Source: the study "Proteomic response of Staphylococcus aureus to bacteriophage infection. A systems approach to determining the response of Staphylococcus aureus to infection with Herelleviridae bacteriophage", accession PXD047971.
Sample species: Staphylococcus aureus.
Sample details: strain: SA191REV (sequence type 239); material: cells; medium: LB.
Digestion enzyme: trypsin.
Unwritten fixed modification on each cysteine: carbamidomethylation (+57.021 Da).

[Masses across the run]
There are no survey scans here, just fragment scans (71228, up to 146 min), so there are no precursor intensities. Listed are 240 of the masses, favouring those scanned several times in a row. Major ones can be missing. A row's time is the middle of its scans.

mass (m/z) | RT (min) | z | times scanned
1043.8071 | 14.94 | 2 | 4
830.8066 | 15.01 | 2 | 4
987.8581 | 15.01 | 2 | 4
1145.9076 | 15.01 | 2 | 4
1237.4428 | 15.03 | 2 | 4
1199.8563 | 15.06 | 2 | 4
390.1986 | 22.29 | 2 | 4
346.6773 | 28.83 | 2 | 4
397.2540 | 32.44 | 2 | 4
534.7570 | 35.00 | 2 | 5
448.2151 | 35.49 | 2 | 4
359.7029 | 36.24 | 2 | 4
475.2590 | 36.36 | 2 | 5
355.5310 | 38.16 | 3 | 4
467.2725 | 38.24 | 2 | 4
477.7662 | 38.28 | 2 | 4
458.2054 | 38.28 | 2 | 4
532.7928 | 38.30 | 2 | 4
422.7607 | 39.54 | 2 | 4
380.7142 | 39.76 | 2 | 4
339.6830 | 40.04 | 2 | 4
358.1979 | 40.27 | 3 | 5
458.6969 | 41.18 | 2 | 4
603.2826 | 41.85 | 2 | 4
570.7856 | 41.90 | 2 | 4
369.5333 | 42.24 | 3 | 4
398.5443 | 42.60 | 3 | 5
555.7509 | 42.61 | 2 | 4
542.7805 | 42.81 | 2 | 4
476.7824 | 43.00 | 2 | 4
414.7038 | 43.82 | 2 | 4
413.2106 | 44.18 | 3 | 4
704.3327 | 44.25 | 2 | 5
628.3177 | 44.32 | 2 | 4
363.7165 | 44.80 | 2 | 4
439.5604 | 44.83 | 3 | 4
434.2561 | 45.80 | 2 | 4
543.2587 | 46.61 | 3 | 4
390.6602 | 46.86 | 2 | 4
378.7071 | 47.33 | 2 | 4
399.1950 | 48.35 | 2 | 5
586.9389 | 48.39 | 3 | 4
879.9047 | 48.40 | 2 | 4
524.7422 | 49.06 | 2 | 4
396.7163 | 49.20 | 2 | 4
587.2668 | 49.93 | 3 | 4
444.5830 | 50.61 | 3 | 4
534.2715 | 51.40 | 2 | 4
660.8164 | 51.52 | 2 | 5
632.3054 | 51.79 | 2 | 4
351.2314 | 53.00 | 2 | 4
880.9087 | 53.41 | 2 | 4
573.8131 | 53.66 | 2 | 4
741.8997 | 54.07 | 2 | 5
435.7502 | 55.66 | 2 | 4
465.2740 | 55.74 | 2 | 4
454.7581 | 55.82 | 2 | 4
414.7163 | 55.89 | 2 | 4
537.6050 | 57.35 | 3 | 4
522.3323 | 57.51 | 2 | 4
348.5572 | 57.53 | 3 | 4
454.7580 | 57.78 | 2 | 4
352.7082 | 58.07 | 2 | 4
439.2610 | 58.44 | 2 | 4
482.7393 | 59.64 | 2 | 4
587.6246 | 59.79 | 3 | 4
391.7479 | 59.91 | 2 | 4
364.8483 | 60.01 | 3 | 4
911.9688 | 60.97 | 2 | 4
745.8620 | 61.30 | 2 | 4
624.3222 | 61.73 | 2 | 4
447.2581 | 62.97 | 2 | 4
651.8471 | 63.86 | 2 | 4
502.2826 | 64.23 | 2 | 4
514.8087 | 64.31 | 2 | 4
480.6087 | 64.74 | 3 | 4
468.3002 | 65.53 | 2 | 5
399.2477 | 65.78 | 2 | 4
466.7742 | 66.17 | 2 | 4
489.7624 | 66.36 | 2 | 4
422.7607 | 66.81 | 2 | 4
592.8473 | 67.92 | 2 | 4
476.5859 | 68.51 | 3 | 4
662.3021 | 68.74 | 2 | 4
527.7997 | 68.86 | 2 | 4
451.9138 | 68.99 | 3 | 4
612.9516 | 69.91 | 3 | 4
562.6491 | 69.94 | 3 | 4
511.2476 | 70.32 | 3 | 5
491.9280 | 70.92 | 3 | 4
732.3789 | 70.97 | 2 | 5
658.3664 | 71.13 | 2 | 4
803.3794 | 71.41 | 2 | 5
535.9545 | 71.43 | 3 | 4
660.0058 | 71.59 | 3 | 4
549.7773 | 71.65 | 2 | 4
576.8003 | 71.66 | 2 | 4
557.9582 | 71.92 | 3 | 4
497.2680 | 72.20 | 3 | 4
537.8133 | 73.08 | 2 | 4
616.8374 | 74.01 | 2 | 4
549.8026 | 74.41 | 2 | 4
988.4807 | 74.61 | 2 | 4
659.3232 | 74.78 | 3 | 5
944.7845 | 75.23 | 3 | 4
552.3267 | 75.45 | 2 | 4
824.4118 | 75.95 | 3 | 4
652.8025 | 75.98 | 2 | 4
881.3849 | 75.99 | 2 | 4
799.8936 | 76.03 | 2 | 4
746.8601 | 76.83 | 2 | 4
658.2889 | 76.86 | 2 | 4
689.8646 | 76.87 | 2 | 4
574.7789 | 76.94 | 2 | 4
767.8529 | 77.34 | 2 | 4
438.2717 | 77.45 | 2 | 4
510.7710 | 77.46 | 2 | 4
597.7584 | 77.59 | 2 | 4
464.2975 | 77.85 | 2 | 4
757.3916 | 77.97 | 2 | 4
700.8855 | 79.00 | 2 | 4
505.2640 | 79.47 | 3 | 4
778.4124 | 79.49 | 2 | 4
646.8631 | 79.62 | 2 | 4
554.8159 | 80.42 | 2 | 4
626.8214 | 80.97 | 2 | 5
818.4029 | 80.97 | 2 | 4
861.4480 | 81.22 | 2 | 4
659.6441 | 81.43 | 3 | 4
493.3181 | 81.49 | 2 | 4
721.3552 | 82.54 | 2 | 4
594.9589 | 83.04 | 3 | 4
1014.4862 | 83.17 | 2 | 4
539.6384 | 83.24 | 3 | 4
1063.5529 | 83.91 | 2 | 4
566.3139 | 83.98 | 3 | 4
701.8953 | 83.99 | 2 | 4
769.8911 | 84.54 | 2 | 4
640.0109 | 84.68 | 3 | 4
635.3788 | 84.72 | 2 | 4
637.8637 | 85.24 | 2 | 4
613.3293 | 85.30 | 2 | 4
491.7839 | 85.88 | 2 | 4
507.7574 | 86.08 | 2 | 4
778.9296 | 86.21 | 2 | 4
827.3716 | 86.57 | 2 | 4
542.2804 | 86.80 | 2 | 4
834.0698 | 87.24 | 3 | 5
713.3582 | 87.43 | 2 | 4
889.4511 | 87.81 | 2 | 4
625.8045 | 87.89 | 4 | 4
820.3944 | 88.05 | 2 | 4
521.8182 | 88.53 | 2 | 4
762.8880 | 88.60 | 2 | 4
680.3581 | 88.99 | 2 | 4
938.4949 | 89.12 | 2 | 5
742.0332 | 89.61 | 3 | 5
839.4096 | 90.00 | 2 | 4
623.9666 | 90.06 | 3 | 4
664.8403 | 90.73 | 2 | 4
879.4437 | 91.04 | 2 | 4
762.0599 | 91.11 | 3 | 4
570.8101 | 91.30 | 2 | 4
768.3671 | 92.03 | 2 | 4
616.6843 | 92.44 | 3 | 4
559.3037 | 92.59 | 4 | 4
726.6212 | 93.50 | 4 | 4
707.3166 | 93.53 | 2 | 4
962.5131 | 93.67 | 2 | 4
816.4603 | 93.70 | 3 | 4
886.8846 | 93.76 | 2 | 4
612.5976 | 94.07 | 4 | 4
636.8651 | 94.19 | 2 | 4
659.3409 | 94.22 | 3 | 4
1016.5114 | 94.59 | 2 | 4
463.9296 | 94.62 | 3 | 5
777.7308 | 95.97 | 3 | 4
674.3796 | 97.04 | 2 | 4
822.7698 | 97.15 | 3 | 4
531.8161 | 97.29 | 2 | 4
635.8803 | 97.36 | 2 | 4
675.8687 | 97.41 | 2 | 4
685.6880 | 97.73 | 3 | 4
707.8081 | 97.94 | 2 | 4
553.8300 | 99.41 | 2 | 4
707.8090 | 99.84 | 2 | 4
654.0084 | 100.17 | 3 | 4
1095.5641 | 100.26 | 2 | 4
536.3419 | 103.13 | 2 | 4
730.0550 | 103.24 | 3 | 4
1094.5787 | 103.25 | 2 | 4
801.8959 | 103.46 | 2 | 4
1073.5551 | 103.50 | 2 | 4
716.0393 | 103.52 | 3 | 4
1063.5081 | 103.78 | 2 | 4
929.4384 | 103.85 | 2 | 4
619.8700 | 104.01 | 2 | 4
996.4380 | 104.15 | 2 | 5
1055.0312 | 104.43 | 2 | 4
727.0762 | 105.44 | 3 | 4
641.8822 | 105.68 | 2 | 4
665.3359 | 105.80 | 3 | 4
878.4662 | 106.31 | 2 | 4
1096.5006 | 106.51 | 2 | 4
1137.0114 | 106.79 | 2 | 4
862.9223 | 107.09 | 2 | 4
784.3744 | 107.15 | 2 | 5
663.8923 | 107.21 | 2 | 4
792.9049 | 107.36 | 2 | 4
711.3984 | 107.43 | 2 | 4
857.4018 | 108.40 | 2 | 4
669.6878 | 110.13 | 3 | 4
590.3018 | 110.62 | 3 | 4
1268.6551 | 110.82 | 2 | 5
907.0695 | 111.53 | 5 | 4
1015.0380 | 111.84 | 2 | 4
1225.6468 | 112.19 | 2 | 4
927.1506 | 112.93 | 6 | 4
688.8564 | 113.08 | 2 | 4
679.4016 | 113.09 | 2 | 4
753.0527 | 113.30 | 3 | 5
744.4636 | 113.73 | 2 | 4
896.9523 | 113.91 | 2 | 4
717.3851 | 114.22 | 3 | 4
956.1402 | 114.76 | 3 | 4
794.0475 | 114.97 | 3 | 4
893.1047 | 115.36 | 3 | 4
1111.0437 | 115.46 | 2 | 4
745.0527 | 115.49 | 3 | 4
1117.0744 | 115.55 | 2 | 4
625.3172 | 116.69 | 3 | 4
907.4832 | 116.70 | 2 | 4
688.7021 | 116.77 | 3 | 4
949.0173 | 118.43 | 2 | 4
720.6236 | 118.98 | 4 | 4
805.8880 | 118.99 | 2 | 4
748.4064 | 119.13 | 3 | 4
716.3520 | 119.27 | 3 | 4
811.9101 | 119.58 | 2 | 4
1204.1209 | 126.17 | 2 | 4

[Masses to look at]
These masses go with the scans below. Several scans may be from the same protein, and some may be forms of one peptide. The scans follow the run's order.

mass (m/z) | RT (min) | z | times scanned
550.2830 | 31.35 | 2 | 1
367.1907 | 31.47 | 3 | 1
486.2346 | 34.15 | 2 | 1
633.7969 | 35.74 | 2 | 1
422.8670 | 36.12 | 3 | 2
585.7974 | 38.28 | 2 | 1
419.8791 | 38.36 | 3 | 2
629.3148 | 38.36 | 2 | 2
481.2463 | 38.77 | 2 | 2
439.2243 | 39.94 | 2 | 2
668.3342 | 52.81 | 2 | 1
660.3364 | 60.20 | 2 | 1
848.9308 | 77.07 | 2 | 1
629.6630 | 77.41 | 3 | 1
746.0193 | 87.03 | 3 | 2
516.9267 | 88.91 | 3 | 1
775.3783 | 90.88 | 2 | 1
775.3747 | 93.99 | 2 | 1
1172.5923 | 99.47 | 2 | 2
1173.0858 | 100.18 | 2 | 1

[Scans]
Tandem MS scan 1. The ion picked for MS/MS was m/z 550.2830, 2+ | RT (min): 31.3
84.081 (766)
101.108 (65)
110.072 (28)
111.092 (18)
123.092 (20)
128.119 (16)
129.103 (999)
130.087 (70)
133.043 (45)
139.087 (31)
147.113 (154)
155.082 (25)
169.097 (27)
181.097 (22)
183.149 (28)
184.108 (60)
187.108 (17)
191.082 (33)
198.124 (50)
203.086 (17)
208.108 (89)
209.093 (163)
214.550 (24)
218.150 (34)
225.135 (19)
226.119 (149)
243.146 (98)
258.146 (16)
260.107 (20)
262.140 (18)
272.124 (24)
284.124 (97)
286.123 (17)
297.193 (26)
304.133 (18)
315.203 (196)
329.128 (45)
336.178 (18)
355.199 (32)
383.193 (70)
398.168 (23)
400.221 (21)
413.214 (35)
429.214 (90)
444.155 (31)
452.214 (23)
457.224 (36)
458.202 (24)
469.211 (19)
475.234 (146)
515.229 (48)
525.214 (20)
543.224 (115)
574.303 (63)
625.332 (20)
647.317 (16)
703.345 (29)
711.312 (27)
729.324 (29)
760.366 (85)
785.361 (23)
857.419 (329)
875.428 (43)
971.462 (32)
Candidate peptides: {"KNPGEVCPAK": "99%"}
Peaks accounted for:
84.081: Imm-K-NH3
101.108: a_1
129.103: y_1-H2O
130.087: y_1-NH3
133.043: Imm-C(cam)
147.113: y_1
218.150: y_2
225.135: b_2-H2O
226.119: b_2-NH3
243.146: b_2
284.124: PGE internal
297.193: y_3-H2O
315.203: y_3
329.128: CPA internal
383.193: PGEV internal
398.168: NPGE internal
429.214: y_8++
457.224: y_4-H2O
475.234: y_4
543.224: PGEVC internal
574.303: y_5
625.332: b_6
703.345: y_6
760.366: y_7
785.361: b_7
857.419: y_8
971.462: y_9

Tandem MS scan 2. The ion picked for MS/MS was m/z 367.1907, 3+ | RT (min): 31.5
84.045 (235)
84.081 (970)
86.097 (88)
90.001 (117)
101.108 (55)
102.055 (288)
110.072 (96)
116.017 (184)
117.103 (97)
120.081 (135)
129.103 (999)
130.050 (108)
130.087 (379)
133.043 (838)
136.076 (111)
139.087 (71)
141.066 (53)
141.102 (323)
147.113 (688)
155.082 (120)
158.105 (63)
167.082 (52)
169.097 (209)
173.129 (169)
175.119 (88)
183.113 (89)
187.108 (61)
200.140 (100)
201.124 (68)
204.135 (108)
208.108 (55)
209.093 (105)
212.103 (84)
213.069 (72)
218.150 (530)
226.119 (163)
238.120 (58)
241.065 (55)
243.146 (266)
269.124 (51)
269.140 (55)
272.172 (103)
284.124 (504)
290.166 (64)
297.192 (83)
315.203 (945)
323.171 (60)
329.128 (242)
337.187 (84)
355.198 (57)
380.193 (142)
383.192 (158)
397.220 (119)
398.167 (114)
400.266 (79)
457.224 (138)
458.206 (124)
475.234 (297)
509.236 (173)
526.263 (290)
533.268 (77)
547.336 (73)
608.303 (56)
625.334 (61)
The same neutral mass as scan 1, in a different charge state and at about the same time. The peaks in common include scan 1's b_2, b_6, y_1, y_2, y_3 and y_4.
Candidate peptides: {"KNPGEVCPAK": "99%"}
Peaks accounted for:
84.045: Imm-E-H2O
84.081: Imm-K-NH3
101.108: a_1
102.055: Imm-E
129.103: y_1-H2O
130.087: y_1-NH3
133.043: Imm-C(cam)
147.113: y_1
158.105: y_3++
200.140: y_2-H2O
201.124: y_2-NH3
218.150: y_2
226.119: b_2-NH3
238.120: y_4++
243.146: b_2
269.124: NPG internal
284.124: PGE internal
297.192: y_3-H2O
315.203: y_3
323.171: b_3-NH3
329.128: CPA internal
380.193: b_4-NH3
383.192: PGEV internal
397.220: b_4
398.167: NPGE internal
457.224: y_4-H2O
458.206: y_4-NH3
475.234: y_4
509.236: b_5-NH3
526.263: b_5
608.303: b_6-NH3
625.334: b_6

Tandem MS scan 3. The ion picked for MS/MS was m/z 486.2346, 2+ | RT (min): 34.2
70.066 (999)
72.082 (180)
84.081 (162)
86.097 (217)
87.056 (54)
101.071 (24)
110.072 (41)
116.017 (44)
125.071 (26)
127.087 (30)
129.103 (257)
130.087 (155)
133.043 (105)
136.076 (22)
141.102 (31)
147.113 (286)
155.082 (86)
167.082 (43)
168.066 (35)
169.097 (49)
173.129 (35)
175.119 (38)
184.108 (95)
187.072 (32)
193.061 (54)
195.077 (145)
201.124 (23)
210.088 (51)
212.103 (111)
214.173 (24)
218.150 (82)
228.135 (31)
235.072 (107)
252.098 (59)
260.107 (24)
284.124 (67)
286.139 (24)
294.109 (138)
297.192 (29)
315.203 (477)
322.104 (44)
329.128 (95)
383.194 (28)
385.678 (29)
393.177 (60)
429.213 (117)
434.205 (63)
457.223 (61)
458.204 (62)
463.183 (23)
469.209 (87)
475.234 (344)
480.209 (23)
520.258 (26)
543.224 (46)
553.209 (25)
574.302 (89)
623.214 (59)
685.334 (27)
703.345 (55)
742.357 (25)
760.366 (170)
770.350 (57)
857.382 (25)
Against scan 2, this peptide measures about 128.10 Da lighter. Recurring here: scan 2's y_1, y_2, y_3 and y_4.
Candidate peptides: {"NPGEVCPAK": "99%"}
Peaks accounted for:
70.066: Imm-P
72.082: Imm-V
84.081: Imm-K-NH3
87.056: a_1
127.087: PG-CO internal
129.103: y_1-H2O
130.087: y_1-NH3
133.043: Imm-C(cam)
141.102: PA-CO internal
147.113: y_1
155.082: PG internal
169.097: PA internal
184.108: a_2
187.072: GE internal
195.077: b_2-NH3
201.124: y_2-NH3
212.103: b_2
218.150: y_2
252.098: b_3-NH3
260.107: VC internal
284.124: PGE internal
286.139: GEV internal
297.192: y_3-H2O
315.203: y_3
329.128: CPA internal
383.194: PGEV internal
429.213: y_8++
457.223: y_4-H2O
458.204: y_4-NH3
475.234: y_4
480.209: b_5-NH3
543.224: PGEVC internal
574.302: y_5
685.334: y_6-H2O
703.345: y_6
742.357: y_7-H2O
760.366: y_7

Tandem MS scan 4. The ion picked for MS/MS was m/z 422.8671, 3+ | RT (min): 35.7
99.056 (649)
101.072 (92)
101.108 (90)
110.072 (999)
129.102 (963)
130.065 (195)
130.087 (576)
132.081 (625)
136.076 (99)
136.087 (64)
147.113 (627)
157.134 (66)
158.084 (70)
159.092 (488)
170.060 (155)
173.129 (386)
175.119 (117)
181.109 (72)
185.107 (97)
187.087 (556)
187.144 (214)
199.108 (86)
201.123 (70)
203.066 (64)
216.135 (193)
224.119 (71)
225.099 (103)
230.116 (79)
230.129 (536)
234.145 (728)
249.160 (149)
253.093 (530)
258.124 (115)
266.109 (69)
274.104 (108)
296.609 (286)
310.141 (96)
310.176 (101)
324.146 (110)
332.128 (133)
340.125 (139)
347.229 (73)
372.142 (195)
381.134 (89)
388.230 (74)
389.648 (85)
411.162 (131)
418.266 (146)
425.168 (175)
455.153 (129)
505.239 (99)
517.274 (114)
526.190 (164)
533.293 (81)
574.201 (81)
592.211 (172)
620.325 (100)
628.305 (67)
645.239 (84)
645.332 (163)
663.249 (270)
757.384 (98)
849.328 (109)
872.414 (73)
Candidate peptides: {"AWHDHSDAISK": "98%"}
Peaks accounted for:
101.108: Imm-K
110.072: Imm-H
129.102: y_1-H2O
130.087: y_1-NH3
147.113: y_1
159.092: Imm-W
201.123: y_4-NH3++
216.135: y_2-H2O
230.129: a_2
234.145: y_2
258.124: b_2
274.104: SDA internal
340.125: DHS internal
347.229: y_3
411.162: HSDA internal
418.266: y_4
425.168: b_7++
455.153: DHSD internal
505.239: y_9++
533.293: y_5
620.325: y_6
757.384: y_7
849.328: b_7
872.414: y_8

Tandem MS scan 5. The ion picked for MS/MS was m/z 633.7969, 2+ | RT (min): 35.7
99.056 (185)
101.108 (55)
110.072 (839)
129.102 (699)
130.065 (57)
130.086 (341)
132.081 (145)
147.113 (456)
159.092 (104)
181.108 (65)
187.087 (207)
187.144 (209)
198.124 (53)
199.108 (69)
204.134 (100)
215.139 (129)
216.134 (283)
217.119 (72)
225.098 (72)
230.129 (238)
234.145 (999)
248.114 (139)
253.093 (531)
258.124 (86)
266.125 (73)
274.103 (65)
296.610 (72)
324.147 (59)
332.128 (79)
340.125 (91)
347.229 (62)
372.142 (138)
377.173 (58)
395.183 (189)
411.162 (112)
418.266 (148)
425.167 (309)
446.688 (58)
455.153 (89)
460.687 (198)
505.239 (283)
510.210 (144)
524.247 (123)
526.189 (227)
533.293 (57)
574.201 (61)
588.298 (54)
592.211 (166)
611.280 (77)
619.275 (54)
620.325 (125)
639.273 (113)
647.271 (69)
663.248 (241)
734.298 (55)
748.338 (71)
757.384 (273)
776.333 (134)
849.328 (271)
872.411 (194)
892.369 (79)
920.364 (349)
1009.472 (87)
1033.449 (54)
Same neutral mass as scan 4, in a different charge state and at about the same time. The peaks in common include that scan's y_2, y_3, y_4, y_5, y_6, y_7, y_8 and y_9++.
Candidate peptides: {"AWHDHSDAISK": "99%"}
Peaks accounted for:
101.108: Imm-K
110.072: Imm-H
129.102: y_1-H2O
130.086: y_1-NH3
147.113: y_1
159.092: Imm-W
216.134: y_2-H2O
217.119: y_2-NH3
225.098: HS internal
230.129: a_2
234.145: y_2
253.093: HD internal
258.124: b_2
274.103: SDA internal
324.147: WH internal
340.125: DHS internal
347.229: y_3
377.173: b_3-H2O
395.183: b_3
411.162: HSDA internal
418.266: y_4
425.167: b_7++
455.153: DHSD internal
460.687: b_8++
505.239: y_9++
510.210: b_4
533.293: y_5
619.275: a_5
620.325: y_6
647.271: b_5
734.298: b_6
757.384: y_7
849.328: b_7
872.411: y_8
892.369: a_8
920.364: b_8
1009.472: y_9
1033.449: b_9

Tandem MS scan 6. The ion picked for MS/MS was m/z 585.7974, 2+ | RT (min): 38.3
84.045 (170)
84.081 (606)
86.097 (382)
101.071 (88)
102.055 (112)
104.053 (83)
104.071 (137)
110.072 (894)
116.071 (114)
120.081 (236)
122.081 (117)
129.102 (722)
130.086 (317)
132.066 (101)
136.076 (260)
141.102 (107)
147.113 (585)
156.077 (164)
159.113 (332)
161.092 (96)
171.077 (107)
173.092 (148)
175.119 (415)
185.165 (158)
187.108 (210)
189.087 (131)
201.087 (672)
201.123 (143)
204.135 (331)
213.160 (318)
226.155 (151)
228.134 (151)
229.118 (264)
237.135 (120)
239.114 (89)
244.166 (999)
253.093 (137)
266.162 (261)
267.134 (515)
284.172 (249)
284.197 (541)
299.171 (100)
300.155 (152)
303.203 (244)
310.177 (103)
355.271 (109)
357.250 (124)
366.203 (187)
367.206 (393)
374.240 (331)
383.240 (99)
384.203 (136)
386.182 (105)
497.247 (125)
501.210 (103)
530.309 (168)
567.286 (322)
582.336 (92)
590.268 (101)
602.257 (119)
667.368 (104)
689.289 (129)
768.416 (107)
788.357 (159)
Candidate peptides: {"VSTDTHFVHK": "99%"}
Peaks accounted for:
84.081: Imm-K-NH3
110.072: Imm-H
120.081: Imm-F
129.102: y_1-H2O
130.086: y_1-NH3
147.113: y_1
159.113: a_2
187.108: b_2
266.162: y_2-H2O
284.172: y_2
383.240: y_3
384.203: HFV internal
386.182: THF internal
501.210: DTHF internal
530.309: y_4
667.368: y_5
768.416: y_6
788.357: b_7

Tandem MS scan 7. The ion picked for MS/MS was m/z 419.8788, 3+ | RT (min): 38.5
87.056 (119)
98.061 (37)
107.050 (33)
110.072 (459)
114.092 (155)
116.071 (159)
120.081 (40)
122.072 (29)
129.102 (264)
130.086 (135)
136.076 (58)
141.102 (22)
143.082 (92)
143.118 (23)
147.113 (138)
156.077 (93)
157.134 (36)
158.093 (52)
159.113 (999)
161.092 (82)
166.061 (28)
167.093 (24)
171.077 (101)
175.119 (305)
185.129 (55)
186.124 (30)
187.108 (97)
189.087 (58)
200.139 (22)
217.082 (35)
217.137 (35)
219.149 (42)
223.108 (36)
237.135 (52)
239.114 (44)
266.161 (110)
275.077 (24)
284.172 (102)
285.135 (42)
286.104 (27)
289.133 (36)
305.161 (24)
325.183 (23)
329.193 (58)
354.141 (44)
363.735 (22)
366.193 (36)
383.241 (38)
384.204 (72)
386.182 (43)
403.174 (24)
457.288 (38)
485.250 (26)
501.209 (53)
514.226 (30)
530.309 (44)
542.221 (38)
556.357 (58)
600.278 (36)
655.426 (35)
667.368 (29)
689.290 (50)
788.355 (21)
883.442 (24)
Compared with scan 6, this peptide measures about 87.03 Da heavier. The peaks in common include scan 6's y_1, y_2, y_3, y_4 and y_5.
Candidate peptides: {"SVSTDTHFVHK": "98%"}
Peaks accounted for:
110.072: Imm-H
120.081: Imm-F
129.102: y_1-H2O
130.086: y_1-NH3
147.113: y_1
159.113: a_2
161.092: ST-CO internal
171.077: ST-H2O internal
187.108: b_2
189.087: ST internal
217.082: TD internal
237.135: VH internal
239.114: TH internal
266.161: y_2-H2O
284.172: y_2
285.135: HF internal
354.141: DTH internal
383.241: y_3
384.204: HFV internal
386.182: THF internal
485.250: THFV internal
501.209: DTHF internal
530.309: y_4
667.368: y_5
883.442: y_7

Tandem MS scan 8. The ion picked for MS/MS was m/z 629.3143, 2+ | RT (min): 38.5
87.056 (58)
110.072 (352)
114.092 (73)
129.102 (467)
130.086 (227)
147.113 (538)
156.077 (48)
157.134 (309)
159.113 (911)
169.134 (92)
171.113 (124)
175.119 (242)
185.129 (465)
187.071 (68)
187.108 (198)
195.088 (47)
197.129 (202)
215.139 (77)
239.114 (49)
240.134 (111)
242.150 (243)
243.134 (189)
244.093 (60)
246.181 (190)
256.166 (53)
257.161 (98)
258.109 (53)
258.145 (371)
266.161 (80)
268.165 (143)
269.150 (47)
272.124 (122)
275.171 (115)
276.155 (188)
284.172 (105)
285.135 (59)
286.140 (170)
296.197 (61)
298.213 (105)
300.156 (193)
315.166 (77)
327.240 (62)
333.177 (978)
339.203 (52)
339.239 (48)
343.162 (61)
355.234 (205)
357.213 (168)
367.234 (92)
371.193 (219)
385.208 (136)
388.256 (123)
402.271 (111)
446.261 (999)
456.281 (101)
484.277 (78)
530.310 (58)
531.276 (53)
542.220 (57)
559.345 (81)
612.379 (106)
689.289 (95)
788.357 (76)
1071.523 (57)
Same neutral mass as scan 7, in a different charge state and at about the same time. The peaks in common include that scan's b_2, y_1, y_2 and y_4.
Candidate peptides: {"SVSTDTHFVHK": "60%"}
Peaks accounted for:
110.072: Imm-H
129.102: y_1-H2O
130.086: y_1-NH3
147.113: y_1
159.113: a_2
187.108: b_2
266.161: y_2-H2O
284.172: y_2
530.310: y_4
1071.523: y_9

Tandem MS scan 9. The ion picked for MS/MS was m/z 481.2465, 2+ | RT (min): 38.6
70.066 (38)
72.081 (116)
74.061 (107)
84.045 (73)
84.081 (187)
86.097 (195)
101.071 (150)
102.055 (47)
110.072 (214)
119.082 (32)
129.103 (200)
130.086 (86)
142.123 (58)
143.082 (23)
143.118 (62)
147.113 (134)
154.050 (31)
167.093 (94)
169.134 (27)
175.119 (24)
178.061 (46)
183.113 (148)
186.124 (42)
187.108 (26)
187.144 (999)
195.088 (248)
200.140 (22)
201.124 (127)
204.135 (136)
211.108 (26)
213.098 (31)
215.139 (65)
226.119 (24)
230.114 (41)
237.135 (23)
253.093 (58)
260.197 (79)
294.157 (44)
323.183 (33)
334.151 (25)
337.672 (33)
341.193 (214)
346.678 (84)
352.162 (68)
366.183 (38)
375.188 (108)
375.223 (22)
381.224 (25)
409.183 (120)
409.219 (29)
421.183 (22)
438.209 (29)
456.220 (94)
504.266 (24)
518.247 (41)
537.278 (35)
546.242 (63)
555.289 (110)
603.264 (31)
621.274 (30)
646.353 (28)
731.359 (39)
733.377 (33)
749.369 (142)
Candidate peptides: {"EVTQEDLK": "85%"}
Peaks accounted for:
72.081: Imm-V
74.061: Imm-T
84.045: Imm-E-H2O
84.081: Imm-K-NH3
86.097: Imm-L/I
101.071: Imm-Q
102.055: a_1
129.103: y_1-H2O
130.086: y_1-NH3
147.113: y_1
201.124: a_2
211.108: b_2-H2O
260.197: y_2
375.223: y_3
504.266: y_4
733.377: y_6

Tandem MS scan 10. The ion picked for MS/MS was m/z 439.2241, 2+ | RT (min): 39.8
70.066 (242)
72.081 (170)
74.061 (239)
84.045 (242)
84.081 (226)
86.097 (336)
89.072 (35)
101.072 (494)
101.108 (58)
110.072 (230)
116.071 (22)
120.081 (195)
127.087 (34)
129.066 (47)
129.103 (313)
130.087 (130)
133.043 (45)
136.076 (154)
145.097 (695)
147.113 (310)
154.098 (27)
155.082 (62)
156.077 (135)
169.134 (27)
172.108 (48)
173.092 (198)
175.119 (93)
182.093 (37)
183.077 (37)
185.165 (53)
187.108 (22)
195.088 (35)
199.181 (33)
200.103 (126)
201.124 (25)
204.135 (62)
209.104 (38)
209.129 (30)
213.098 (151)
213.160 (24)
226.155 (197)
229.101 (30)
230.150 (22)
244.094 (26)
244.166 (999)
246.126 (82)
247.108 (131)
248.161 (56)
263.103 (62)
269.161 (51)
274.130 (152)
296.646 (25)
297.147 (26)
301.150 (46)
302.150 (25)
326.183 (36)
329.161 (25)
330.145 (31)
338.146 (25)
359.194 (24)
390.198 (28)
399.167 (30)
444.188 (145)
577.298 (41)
Candidate peptides: {"TAQAFDPK": "95%"}
Peaks accounted for:
70.066: Imm-P
74.061: a_1
84.045: Imm-Q-NH3
84.081: Imm-K-NH3
101.072: Imm-Q
101.108: Imm-K
120.081: Imm-F
129.103: y_1-H2O
130.087: y_1-NH3
145.097: a_2
147.113: y_1
155.082: b_2-H2O
172.108: AQ-CO internal
173.092: b_2
200.103: AQ internal
226.155: y_2-H2O
244.166: y_2
263.103: FD internal
301.150: b_3
359.194: y_3
577.298: y_5

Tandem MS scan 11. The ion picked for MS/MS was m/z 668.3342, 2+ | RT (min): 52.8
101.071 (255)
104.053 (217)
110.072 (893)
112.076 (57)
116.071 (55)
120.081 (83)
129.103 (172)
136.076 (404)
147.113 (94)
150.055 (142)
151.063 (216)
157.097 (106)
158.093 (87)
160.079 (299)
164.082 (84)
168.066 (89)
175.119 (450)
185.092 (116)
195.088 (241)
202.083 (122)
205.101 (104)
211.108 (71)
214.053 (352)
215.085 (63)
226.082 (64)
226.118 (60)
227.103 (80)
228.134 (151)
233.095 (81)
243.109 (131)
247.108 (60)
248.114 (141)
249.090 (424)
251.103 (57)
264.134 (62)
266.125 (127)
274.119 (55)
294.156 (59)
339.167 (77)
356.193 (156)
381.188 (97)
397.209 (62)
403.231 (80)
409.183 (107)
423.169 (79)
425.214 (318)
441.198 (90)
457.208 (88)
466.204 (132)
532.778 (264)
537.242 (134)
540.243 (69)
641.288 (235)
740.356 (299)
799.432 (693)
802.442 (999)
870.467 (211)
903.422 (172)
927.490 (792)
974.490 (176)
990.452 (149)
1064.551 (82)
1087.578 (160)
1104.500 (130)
Candidate peptides: {"TM(+15.99)IGDPSQTITR": "60%"}
Peaks accounted for:
101.071: Imm-Q
104.053: Imm-M
158.093: y_1-NH3
175.119: y_1
185.092: b_2-CH4SO
249.090: b_2
802.442: y_7
974.490: y_9
1087.578: y_10

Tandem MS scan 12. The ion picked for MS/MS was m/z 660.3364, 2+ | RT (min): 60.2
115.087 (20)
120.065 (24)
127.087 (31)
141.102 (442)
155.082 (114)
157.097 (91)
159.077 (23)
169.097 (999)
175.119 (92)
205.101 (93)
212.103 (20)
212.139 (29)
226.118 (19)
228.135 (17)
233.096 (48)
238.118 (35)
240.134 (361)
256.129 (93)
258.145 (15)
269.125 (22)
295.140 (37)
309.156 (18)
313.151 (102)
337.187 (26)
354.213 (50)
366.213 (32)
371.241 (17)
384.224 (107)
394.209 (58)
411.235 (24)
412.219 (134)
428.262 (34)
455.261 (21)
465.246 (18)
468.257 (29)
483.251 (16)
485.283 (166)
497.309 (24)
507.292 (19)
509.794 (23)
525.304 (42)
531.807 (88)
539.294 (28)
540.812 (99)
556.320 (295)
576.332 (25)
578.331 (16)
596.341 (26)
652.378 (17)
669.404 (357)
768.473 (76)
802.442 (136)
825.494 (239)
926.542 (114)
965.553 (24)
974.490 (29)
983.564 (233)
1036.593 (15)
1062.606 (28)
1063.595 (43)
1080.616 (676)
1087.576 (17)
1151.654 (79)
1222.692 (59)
Candidate peptides: {"TMIGDPSQTITR": "35%"}
Peaks accounted for:
175.119: y_1
205.101: a_2
233.096: b_2
371.241: y_3-H2O
802.442: y_7
974.490: y_9
1087.576: y_10

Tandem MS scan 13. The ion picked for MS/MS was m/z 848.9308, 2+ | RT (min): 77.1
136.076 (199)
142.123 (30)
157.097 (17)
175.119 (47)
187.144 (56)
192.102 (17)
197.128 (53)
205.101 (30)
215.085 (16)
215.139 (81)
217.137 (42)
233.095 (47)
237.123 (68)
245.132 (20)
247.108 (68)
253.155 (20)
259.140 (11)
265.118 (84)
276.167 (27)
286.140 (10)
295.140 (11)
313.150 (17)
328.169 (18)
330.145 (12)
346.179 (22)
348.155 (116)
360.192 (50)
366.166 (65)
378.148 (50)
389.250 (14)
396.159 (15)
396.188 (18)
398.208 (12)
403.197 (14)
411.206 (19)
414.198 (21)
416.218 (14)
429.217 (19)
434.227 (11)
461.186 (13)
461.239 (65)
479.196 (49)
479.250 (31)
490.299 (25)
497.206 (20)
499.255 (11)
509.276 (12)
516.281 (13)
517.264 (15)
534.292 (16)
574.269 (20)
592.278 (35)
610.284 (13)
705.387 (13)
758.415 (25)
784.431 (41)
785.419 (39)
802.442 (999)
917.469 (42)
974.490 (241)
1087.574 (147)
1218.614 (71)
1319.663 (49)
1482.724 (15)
Candidate peptides: {"ITYTMIGDPSQTITR": "99%"}
Peaks accounted for:
136.076: Imm-Y
175.119: y_1
187.144: a_2
197.128: b_2-H2O
205.101: TM-CO internal
215.085: TM-H2O internal
215.139: b_2
217.137: MI-CO internal
233.095: TM internal
237.123: TY-CO internal
245.132: MI internal
247.108: TY-H2O internal
259.140: y_2-NH3
265.118: TY internal
276.167: y_2
286.140: IGD internal
295.140: PSQ-H2O internal
313.150: PSQ internal
328.169: TMI-H2O internal
346.179: TMI internal
348.155: TYT-H2O internal
360.192: b_3-H2O
366.166: TYT internal
378.148: YTM-H2O internal
389.250: y_3
396.159: YTM internal
414.198: PSQT internal
461.239: b_4-H2O
479.250: b_4
490.299: y_4
497.206: TYTM internal
592.278: b_5-H2O
610.284: b_5
705.387: y_6
784.431: y_7-H2O
785.419: y_7-NH3
802.442: y_7
917.469: y_8
974.490: y_9
1087.574: y_10
1218.614: y_11
1319.663: y_12
1482.724: y_13

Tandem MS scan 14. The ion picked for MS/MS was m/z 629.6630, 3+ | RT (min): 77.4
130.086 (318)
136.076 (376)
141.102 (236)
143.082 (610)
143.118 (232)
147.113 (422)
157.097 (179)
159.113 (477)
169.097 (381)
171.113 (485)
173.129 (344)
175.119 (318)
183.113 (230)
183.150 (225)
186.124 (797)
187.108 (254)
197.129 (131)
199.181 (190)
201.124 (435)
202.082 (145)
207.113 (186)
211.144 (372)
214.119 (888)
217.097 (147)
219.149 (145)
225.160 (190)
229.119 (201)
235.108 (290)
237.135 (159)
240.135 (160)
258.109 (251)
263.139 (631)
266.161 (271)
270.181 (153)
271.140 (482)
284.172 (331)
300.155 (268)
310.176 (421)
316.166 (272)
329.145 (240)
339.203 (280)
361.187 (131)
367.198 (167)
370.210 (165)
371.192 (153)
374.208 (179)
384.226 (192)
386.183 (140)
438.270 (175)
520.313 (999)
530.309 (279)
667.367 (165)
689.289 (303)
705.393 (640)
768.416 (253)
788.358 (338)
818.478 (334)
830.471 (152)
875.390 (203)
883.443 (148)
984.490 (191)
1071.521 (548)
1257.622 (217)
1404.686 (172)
Compared with scan 7, the neutral mass is about 629.35 Da heavier. Recurring here: scan 7's y_1, y_2, y_4, y_5 and y_7.
Candidate peptides: {"LGVNVFSVSTDTHFVHK": "99%"}
Peaks accounted for:
130.086: y_1-NH3
143.118: a_2
147.113: y_1
171.113: b_2
266.161: y_2-H2O
270.181: b_3
271.140: GVN internal
284.172: y_2
361.187: NVF internal
367.198: b_4-NH3
370.210: GVNV internal
384.226: b_4
386.183: THF internal
530.309: y_4
667.367: y_5
768.416: y_6
883.443: y_7
984.490: y_8
1071.521: y_9
1257.622: y_11
1404.686: y_12
Likely interfering peptide: AAADLLGQPLYK/2 at m/z 630.35, with b_2 143.082, b_3 214.119, y_2 310.176, b_4 329.145, y_4 520.313, y_6 705.393, y_7 818.478

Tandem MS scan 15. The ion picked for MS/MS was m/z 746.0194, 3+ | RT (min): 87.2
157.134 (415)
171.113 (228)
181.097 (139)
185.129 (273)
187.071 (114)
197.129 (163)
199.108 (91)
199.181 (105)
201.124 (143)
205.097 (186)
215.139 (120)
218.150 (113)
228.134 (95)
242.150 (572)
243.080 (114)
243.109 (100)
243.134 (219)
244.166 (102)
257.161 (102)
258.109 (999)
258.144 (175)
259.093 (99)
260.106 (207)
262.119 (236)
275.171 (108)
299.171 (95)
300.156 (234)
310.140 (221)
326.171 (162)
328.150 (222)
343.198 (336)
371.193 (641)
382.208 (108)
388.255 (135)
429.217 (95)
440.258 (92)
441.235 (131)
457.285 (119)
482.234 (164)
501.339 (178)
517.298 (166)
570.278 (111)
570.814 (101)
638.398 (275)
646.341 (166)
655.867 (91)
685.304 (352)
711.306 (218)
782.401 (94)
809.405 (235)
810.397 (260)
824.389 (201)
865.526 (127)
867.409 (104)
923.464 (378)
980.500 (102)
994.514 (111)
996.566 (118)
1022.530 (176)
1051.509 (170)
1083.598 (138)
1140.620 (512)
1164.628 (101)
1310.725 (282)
Candidate peptides: {"VCPTELEDLQNQYEELQK": "90%"}
Peaks accounted for:
257.161: y_2-H2O
258.144: y_2-NH3
260.106: b_2
275.171: y_2
388.255: y_3
517.298: y_4
646.341: y_5
809.405: y_6
1051.509: y_8

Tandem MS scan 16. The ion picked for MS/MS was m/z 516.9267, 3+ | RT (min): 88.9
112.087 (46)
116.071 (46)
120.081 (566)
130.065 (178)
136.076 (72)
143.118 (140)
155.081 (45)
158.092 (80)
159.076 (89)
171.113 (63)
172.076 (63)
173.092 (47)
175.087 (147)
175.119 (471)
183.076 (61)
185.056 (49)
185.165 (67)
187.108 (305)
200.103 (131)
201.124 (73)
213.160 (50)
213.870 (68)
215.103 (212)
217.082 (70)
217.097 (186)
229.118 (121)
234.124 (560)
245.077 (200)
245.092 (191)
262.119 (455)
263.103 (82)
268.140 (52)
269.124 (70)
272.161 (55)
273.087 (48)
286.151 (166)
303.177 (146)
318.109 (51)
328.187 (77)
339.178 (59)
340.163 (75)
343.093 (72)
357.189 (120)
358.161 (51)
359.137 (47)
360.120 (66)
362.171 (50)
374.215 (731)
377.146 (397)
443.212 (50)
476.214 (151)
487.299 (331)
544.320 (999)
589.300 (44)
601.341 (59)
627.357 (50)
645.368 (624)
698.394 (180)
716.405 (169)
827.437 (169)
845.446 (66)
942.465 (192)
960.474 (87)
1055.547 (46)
Candidate peptides: {"NFDVLDEATGLAQR": "99%"}
Peaks accounted for:
112.087: Imm-R-NH3
120.081: Imm-F
143.118: GL-CO internal
155.081: AT-H2O internal
158.092: y_1-NH3
159.076: TG internal
171.113: GL internal
173.092: AT internal
175.119: y_1
185.165: VL-CO internal
187.108: DV-CO internal
200.103: AQ internal
201.124: LD-CO internal
213.160: VL internal
215.103: DV internal
217.082: DE-CO internal
229.118: LD internal
234.124: a_2
245.077: DE internal
245.092: b_2-NH3
262.119: b_2
263.103: FD internal
272.161: TGL internal
286.151: y_2-NH3
303.177: y_2
328.187: DVL internal
357.189: y_3-NH3
358.161: LDE internal
359.137: b_3-H2O
360.120: b_3-NH3
362.171: FDV internal
374.215: y_3
377.146: b_3
443.212: DVLD internal
476.214: b_4
487.299: y_4
544.320: y_5
589.300: b_5
627.357: y_6-H2O
645.368: y_6
698.394: y_7-H2O
716.405: y_7
827.437: y_8-H2O
845.446: y_8
942.465: y_9-H2O
960.474: y_9
1055.547: y_10-H2O

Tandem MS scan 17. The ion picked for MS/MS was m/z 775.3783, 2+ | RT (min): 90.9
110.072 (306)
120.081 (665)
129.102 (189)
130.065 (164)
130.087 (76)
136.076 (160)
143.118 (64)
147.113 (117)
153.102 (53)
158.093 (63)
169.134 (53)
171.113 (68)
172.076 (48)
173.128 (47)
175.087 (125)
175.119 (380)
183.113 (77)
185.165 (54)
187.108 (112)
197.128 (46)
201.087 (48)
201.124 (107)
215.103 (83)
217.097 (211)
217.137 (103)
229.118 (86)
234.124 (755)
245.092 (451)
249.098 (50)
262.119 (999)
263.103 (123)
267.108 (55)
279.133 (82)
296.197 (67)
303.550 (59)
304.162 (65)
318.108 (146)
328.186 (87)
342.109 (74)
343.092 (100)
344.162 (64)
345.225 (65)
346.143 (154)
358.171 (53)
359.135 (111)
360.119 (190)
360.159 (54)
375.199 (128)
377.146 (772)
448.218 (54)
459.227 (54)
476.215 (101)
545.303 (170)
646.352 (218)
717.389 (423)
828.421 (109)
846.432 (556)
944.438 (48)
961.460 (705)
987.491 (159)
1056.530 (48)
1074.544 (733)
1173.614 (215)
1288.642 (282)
Against scan 16, this peptide measures about 0.98 Da heavier. Recurring here: that scan's b_2, b_3, b_4 and y_1. Shifted by that mass: that scan's y_2 to 304.162, y_3 to 375.199, y_5 to 545.303, y_6 to 646.352, y_7 to 717.389.
Candidate peptides: {"NFDVLDEATGLAQ(+0.98)R": "99%"}
Peaks accounted for:
120.081: Imm-F
143.118: GL-CO internal
158.093: y_1-NH3
171.113: GL internal
175.119: y_1
187.108: DV-CO internal
201.087: EA internal
201.124: LD-CO internal
215.103: DV internal
229.118: LD internal
234.124: a_2
245.092: b_2-NH3
262.119: b_2
263.103: FD internal
304.162: y_2
328.186: DVL internal
358.171: y_3-NH3
359.135: b_3-H2O
360.119: b_3-NH3
375.199: y_3
377.146: b_3
448.218: a_4
476.215: b_4
545.303: y_5
646.352: y_6
717.389: y_7
828.421: y_8-H2O
846.432: y_8
944.438: y_9-NH3
961.460: y_9
1056.530: y_10-H2O
1074.544: y_10
1173.614: y_11
1288.642: y_12

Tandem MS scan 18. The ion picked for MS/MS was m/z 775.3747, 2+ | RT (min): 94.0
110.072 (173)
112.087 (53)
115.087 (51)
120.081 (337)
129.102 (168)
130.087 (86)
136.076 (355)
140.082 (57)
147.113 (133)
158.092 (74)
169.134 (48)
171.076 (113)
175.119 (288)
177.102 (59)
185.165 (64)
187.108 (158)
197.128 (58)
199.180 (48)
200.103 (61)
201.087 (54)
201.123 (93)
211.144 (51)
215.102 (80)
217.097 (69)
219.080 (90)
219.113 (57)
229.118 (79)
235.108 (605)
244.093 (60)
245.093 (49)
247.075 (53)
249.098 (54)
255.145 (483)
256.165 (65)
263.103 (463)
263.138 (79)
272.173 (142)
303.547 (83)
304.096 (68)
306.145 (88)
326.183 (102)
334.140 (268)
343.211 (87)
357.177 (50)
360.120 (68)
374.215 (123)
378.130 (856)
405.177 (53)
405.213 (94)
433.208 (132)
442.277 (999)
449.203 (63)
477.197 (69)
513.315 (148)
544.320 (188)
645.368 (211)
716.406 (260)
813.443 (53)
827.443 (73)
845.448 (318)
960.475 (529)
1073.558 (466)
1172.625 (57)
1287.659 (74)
Compared with scan 16, the neutral mass is about 0.98 Da heavier. Shared peaks include that scan's y_1, y_3, y_5, y_6, y_7, y_8 and y_9. Shifted by that mass: that scan's b_2 to 263.103, b_3 to 378.130, b_4 to 477.197.
Candidate peptides: {"N(+0.98)FDVLDEATGLAQR": "98%"}
Peaks accounted for:
112.087: Imm-R-NH3
120.081: Imm-F
158.092: y_1-NH3
175.119: y_1
187.108: DV-CO internal
200.103: AQ internal
201.087: EA internal
201.123: LD-CO internal
215.102: DV internal
229.118: LD internal
235.108: a_2
245.093: b_2-H2O
263.103: b_2
360.120: b_3-H2O
374.215: y_3
378.130: b_3
449.203: a_4
477.197: b_4
544.320: y_5
645.368: y_6
716.406: y_7
827.443: y_8-H2O
845.448: y_8
960.475: y_9
1073.558: y_10
1172.625: y_11
1287.659: y_12

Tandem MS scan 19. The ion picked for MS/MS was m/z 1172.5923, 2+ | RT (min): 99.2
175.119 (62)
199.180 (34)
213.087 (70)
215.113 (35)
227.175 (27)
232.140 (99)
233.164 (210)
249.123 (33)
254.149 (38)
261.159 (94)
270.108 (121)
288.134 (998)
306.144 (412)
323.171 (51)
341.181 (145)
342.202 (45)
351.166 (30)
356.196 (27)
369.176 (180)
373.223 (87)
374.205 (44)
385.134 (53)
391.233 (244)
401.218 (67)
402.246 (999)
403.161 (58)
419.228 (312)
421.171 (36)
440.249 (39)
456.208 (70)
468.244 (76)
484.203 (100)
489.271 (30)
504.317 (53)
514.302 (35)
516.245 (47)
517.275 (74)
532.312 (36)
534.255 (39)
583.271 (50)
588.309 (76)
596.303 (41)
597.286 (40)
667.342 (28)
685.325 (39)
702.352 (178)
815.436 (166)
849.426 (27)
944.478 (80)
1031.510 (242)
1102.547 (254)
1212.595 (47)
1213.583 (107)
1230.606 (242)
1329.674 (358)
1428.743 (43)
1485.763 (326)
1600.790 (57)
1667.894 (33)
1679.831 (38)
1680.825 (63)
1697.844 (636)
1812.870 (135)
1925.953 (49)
Candidate peptides: {"GTFIIDPDGVVQASEINADGIGR": "99%"}
Peaks accounted for:
175.119: y_1
199.180: II-CO internal
213.087: DP internal
215.113: y_2-NH3
227.175: II internal
232.140: y_2
233.164: FI-CO internal
249.123: TF internal
261.159: FI internal
270.108: PDG internal
288.134: b_3-H2O
306.144: b_3
342.202: IID internal
369.176: PDGV internal
385.134: DPDG internal
391.233: a_4
401.218: b_4-H2O
402.246: y_4
419.228: b_4
468.244: PDGVV internal
489.271: FIID internal
504.317: a_5
514.302: b_5-H2O
517.275: y_5
532.312: b_5
588.309: y_6
596.303: PDGVVQ internal
685.325: y_7-NH3
702.352: y_7
815.436: y_8
849.426: y_17++
944.478: y_9
1031.510: y_10
1102.547: y_11
1212.595: y_12-H2O
1213.583: y_12-NH3
1230.606: y_12
1329.674: y_13
1428.743: y_14
1485.763: y_15
1600.790: y_16
1679.831: y_17-H2O
1680.825: y_17-NH3
1697.844: y_17
1812.870: y_18
1925.953: y_19

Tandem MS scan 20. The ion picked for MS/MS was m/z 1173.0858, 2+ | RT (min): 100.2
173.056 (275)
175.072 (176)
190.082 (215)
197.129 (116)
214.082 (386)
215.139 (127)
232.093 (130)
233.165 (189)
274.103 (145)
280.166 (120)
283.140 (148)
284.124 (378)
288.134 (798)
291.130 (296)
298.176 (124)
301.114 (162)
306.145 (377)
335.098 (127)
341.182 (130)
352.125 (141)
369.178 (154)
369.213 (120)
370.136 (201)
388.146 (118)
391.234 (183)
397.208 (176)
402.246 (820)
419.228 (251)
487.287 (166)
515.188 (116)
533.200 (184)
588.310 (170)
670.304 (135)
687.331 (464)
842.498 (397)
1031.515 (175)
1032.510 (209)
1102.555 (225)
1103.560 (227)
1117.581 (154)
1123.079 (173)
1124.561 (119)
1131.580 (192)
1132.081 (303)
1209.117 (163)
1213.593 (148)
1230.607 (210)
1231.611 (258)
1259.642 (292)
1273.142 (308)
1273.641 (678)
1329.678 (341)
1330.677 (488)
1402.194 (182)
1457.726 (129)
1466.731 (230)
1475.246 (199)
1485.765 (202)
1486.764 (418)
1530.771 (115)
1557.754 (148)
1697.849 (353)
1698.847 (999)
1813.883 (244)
Against scan 19, this peptide measures about 0.99 Da heavier. Recurring here: scan 19's b_3, b_4, y_4, y_6, y_10 and y_11. Shifted by that mass: that scan's y_12 to 1231.611, y_13 to 1330.677, y_15 to 1486.764, y_17 to 1698.847, y_18 to 1813.883.
Candidate peptides: {"GTFIIDPDGVVQ(+0.98)ASEINADGIGR": "85%"}
Peaks accounted for:
288.134: b_3-H2O
301.114: NAD internal
306.145: b_3
369.178: PDGV internal
391.234: a_4
402.246: y_4
419.228: b_4
588.310: y_6
1031.515: y_10
1032.510: y_10 iso1
1102.555: y_11
1103.560: y_11 iso1
1213.593: y_12-H2O
1231.611: y_12
1330.677: y_13
1486.764: y_15
1698.847: y_17
1813.883: y_18

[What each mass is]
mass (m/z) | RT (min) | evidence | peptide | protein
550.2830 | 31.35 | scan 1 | KNPGEVCPAK | ahpC
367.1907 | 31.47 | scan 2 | KNPGEVCPAK | ahpC
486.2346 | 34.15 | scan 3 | NPGEVCPAK | ahpC
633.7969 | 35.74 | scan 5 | AWHDHSDAISK | ahpC
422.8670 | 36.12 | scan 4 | AWHDHSDAISK | ahpC
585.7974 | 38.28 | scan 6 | VSTDTHFVHK | ahpC
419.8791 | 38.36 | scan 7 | SVSTDTHFVHK | ahpC
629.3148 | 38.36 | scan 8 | SVSTDTHFVHK (uncertain) | ahpC, if the peptide is right
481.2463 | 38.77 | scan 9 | EVTQEDLK | ahpC
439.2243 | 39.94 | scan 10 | TAQAFDPK | ahpC
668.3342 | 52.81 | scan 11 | TM(+15.99)IGDPSQTITR (uncertain) | ahpC, if the peptide is right
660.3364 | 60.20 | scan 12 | TMIGDPSQTITR (only a guess) | ahpC, if the peptide is right
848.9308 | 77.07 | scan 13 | ITYTMIGDPSQTITR | ahpC
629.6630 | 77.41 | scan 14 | LGVNVFSVSTDTHFVHK | ahpC
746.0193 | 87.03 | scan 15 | VCPTELEDLQNQYEELQK | ahpC
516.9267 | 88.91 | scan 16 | NFDVLDEATGLAQR | ahpC
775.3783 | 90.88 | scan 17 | NFDVLDEATGLAQ(+0.98)R | ahpC
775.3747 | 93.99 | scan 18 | N(+0.98)FDVLDEATGLAQR | ahpC
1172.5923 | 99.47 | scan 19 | GTFIIDPDGVVQASEINADGIGR | ahpC
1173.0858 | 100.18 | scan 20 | GTFIIDPDGVVQ(+0.98)ASEINADGIGR | ahpC

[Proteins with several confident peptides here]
- Scans 1, 2, 3, 4, 5, 6, 7, 9, 10, 13, 14, 15, 16, 17, 18, 19 and 20: 12 peptides of Alkyl hydroperoxide reductase C (ahpC, P0A0B5). These scans cover residues 12-19, 25-32, 48-145 and 162-171 of its 189 residues. Scans 8, 11 and 12 may belong here too.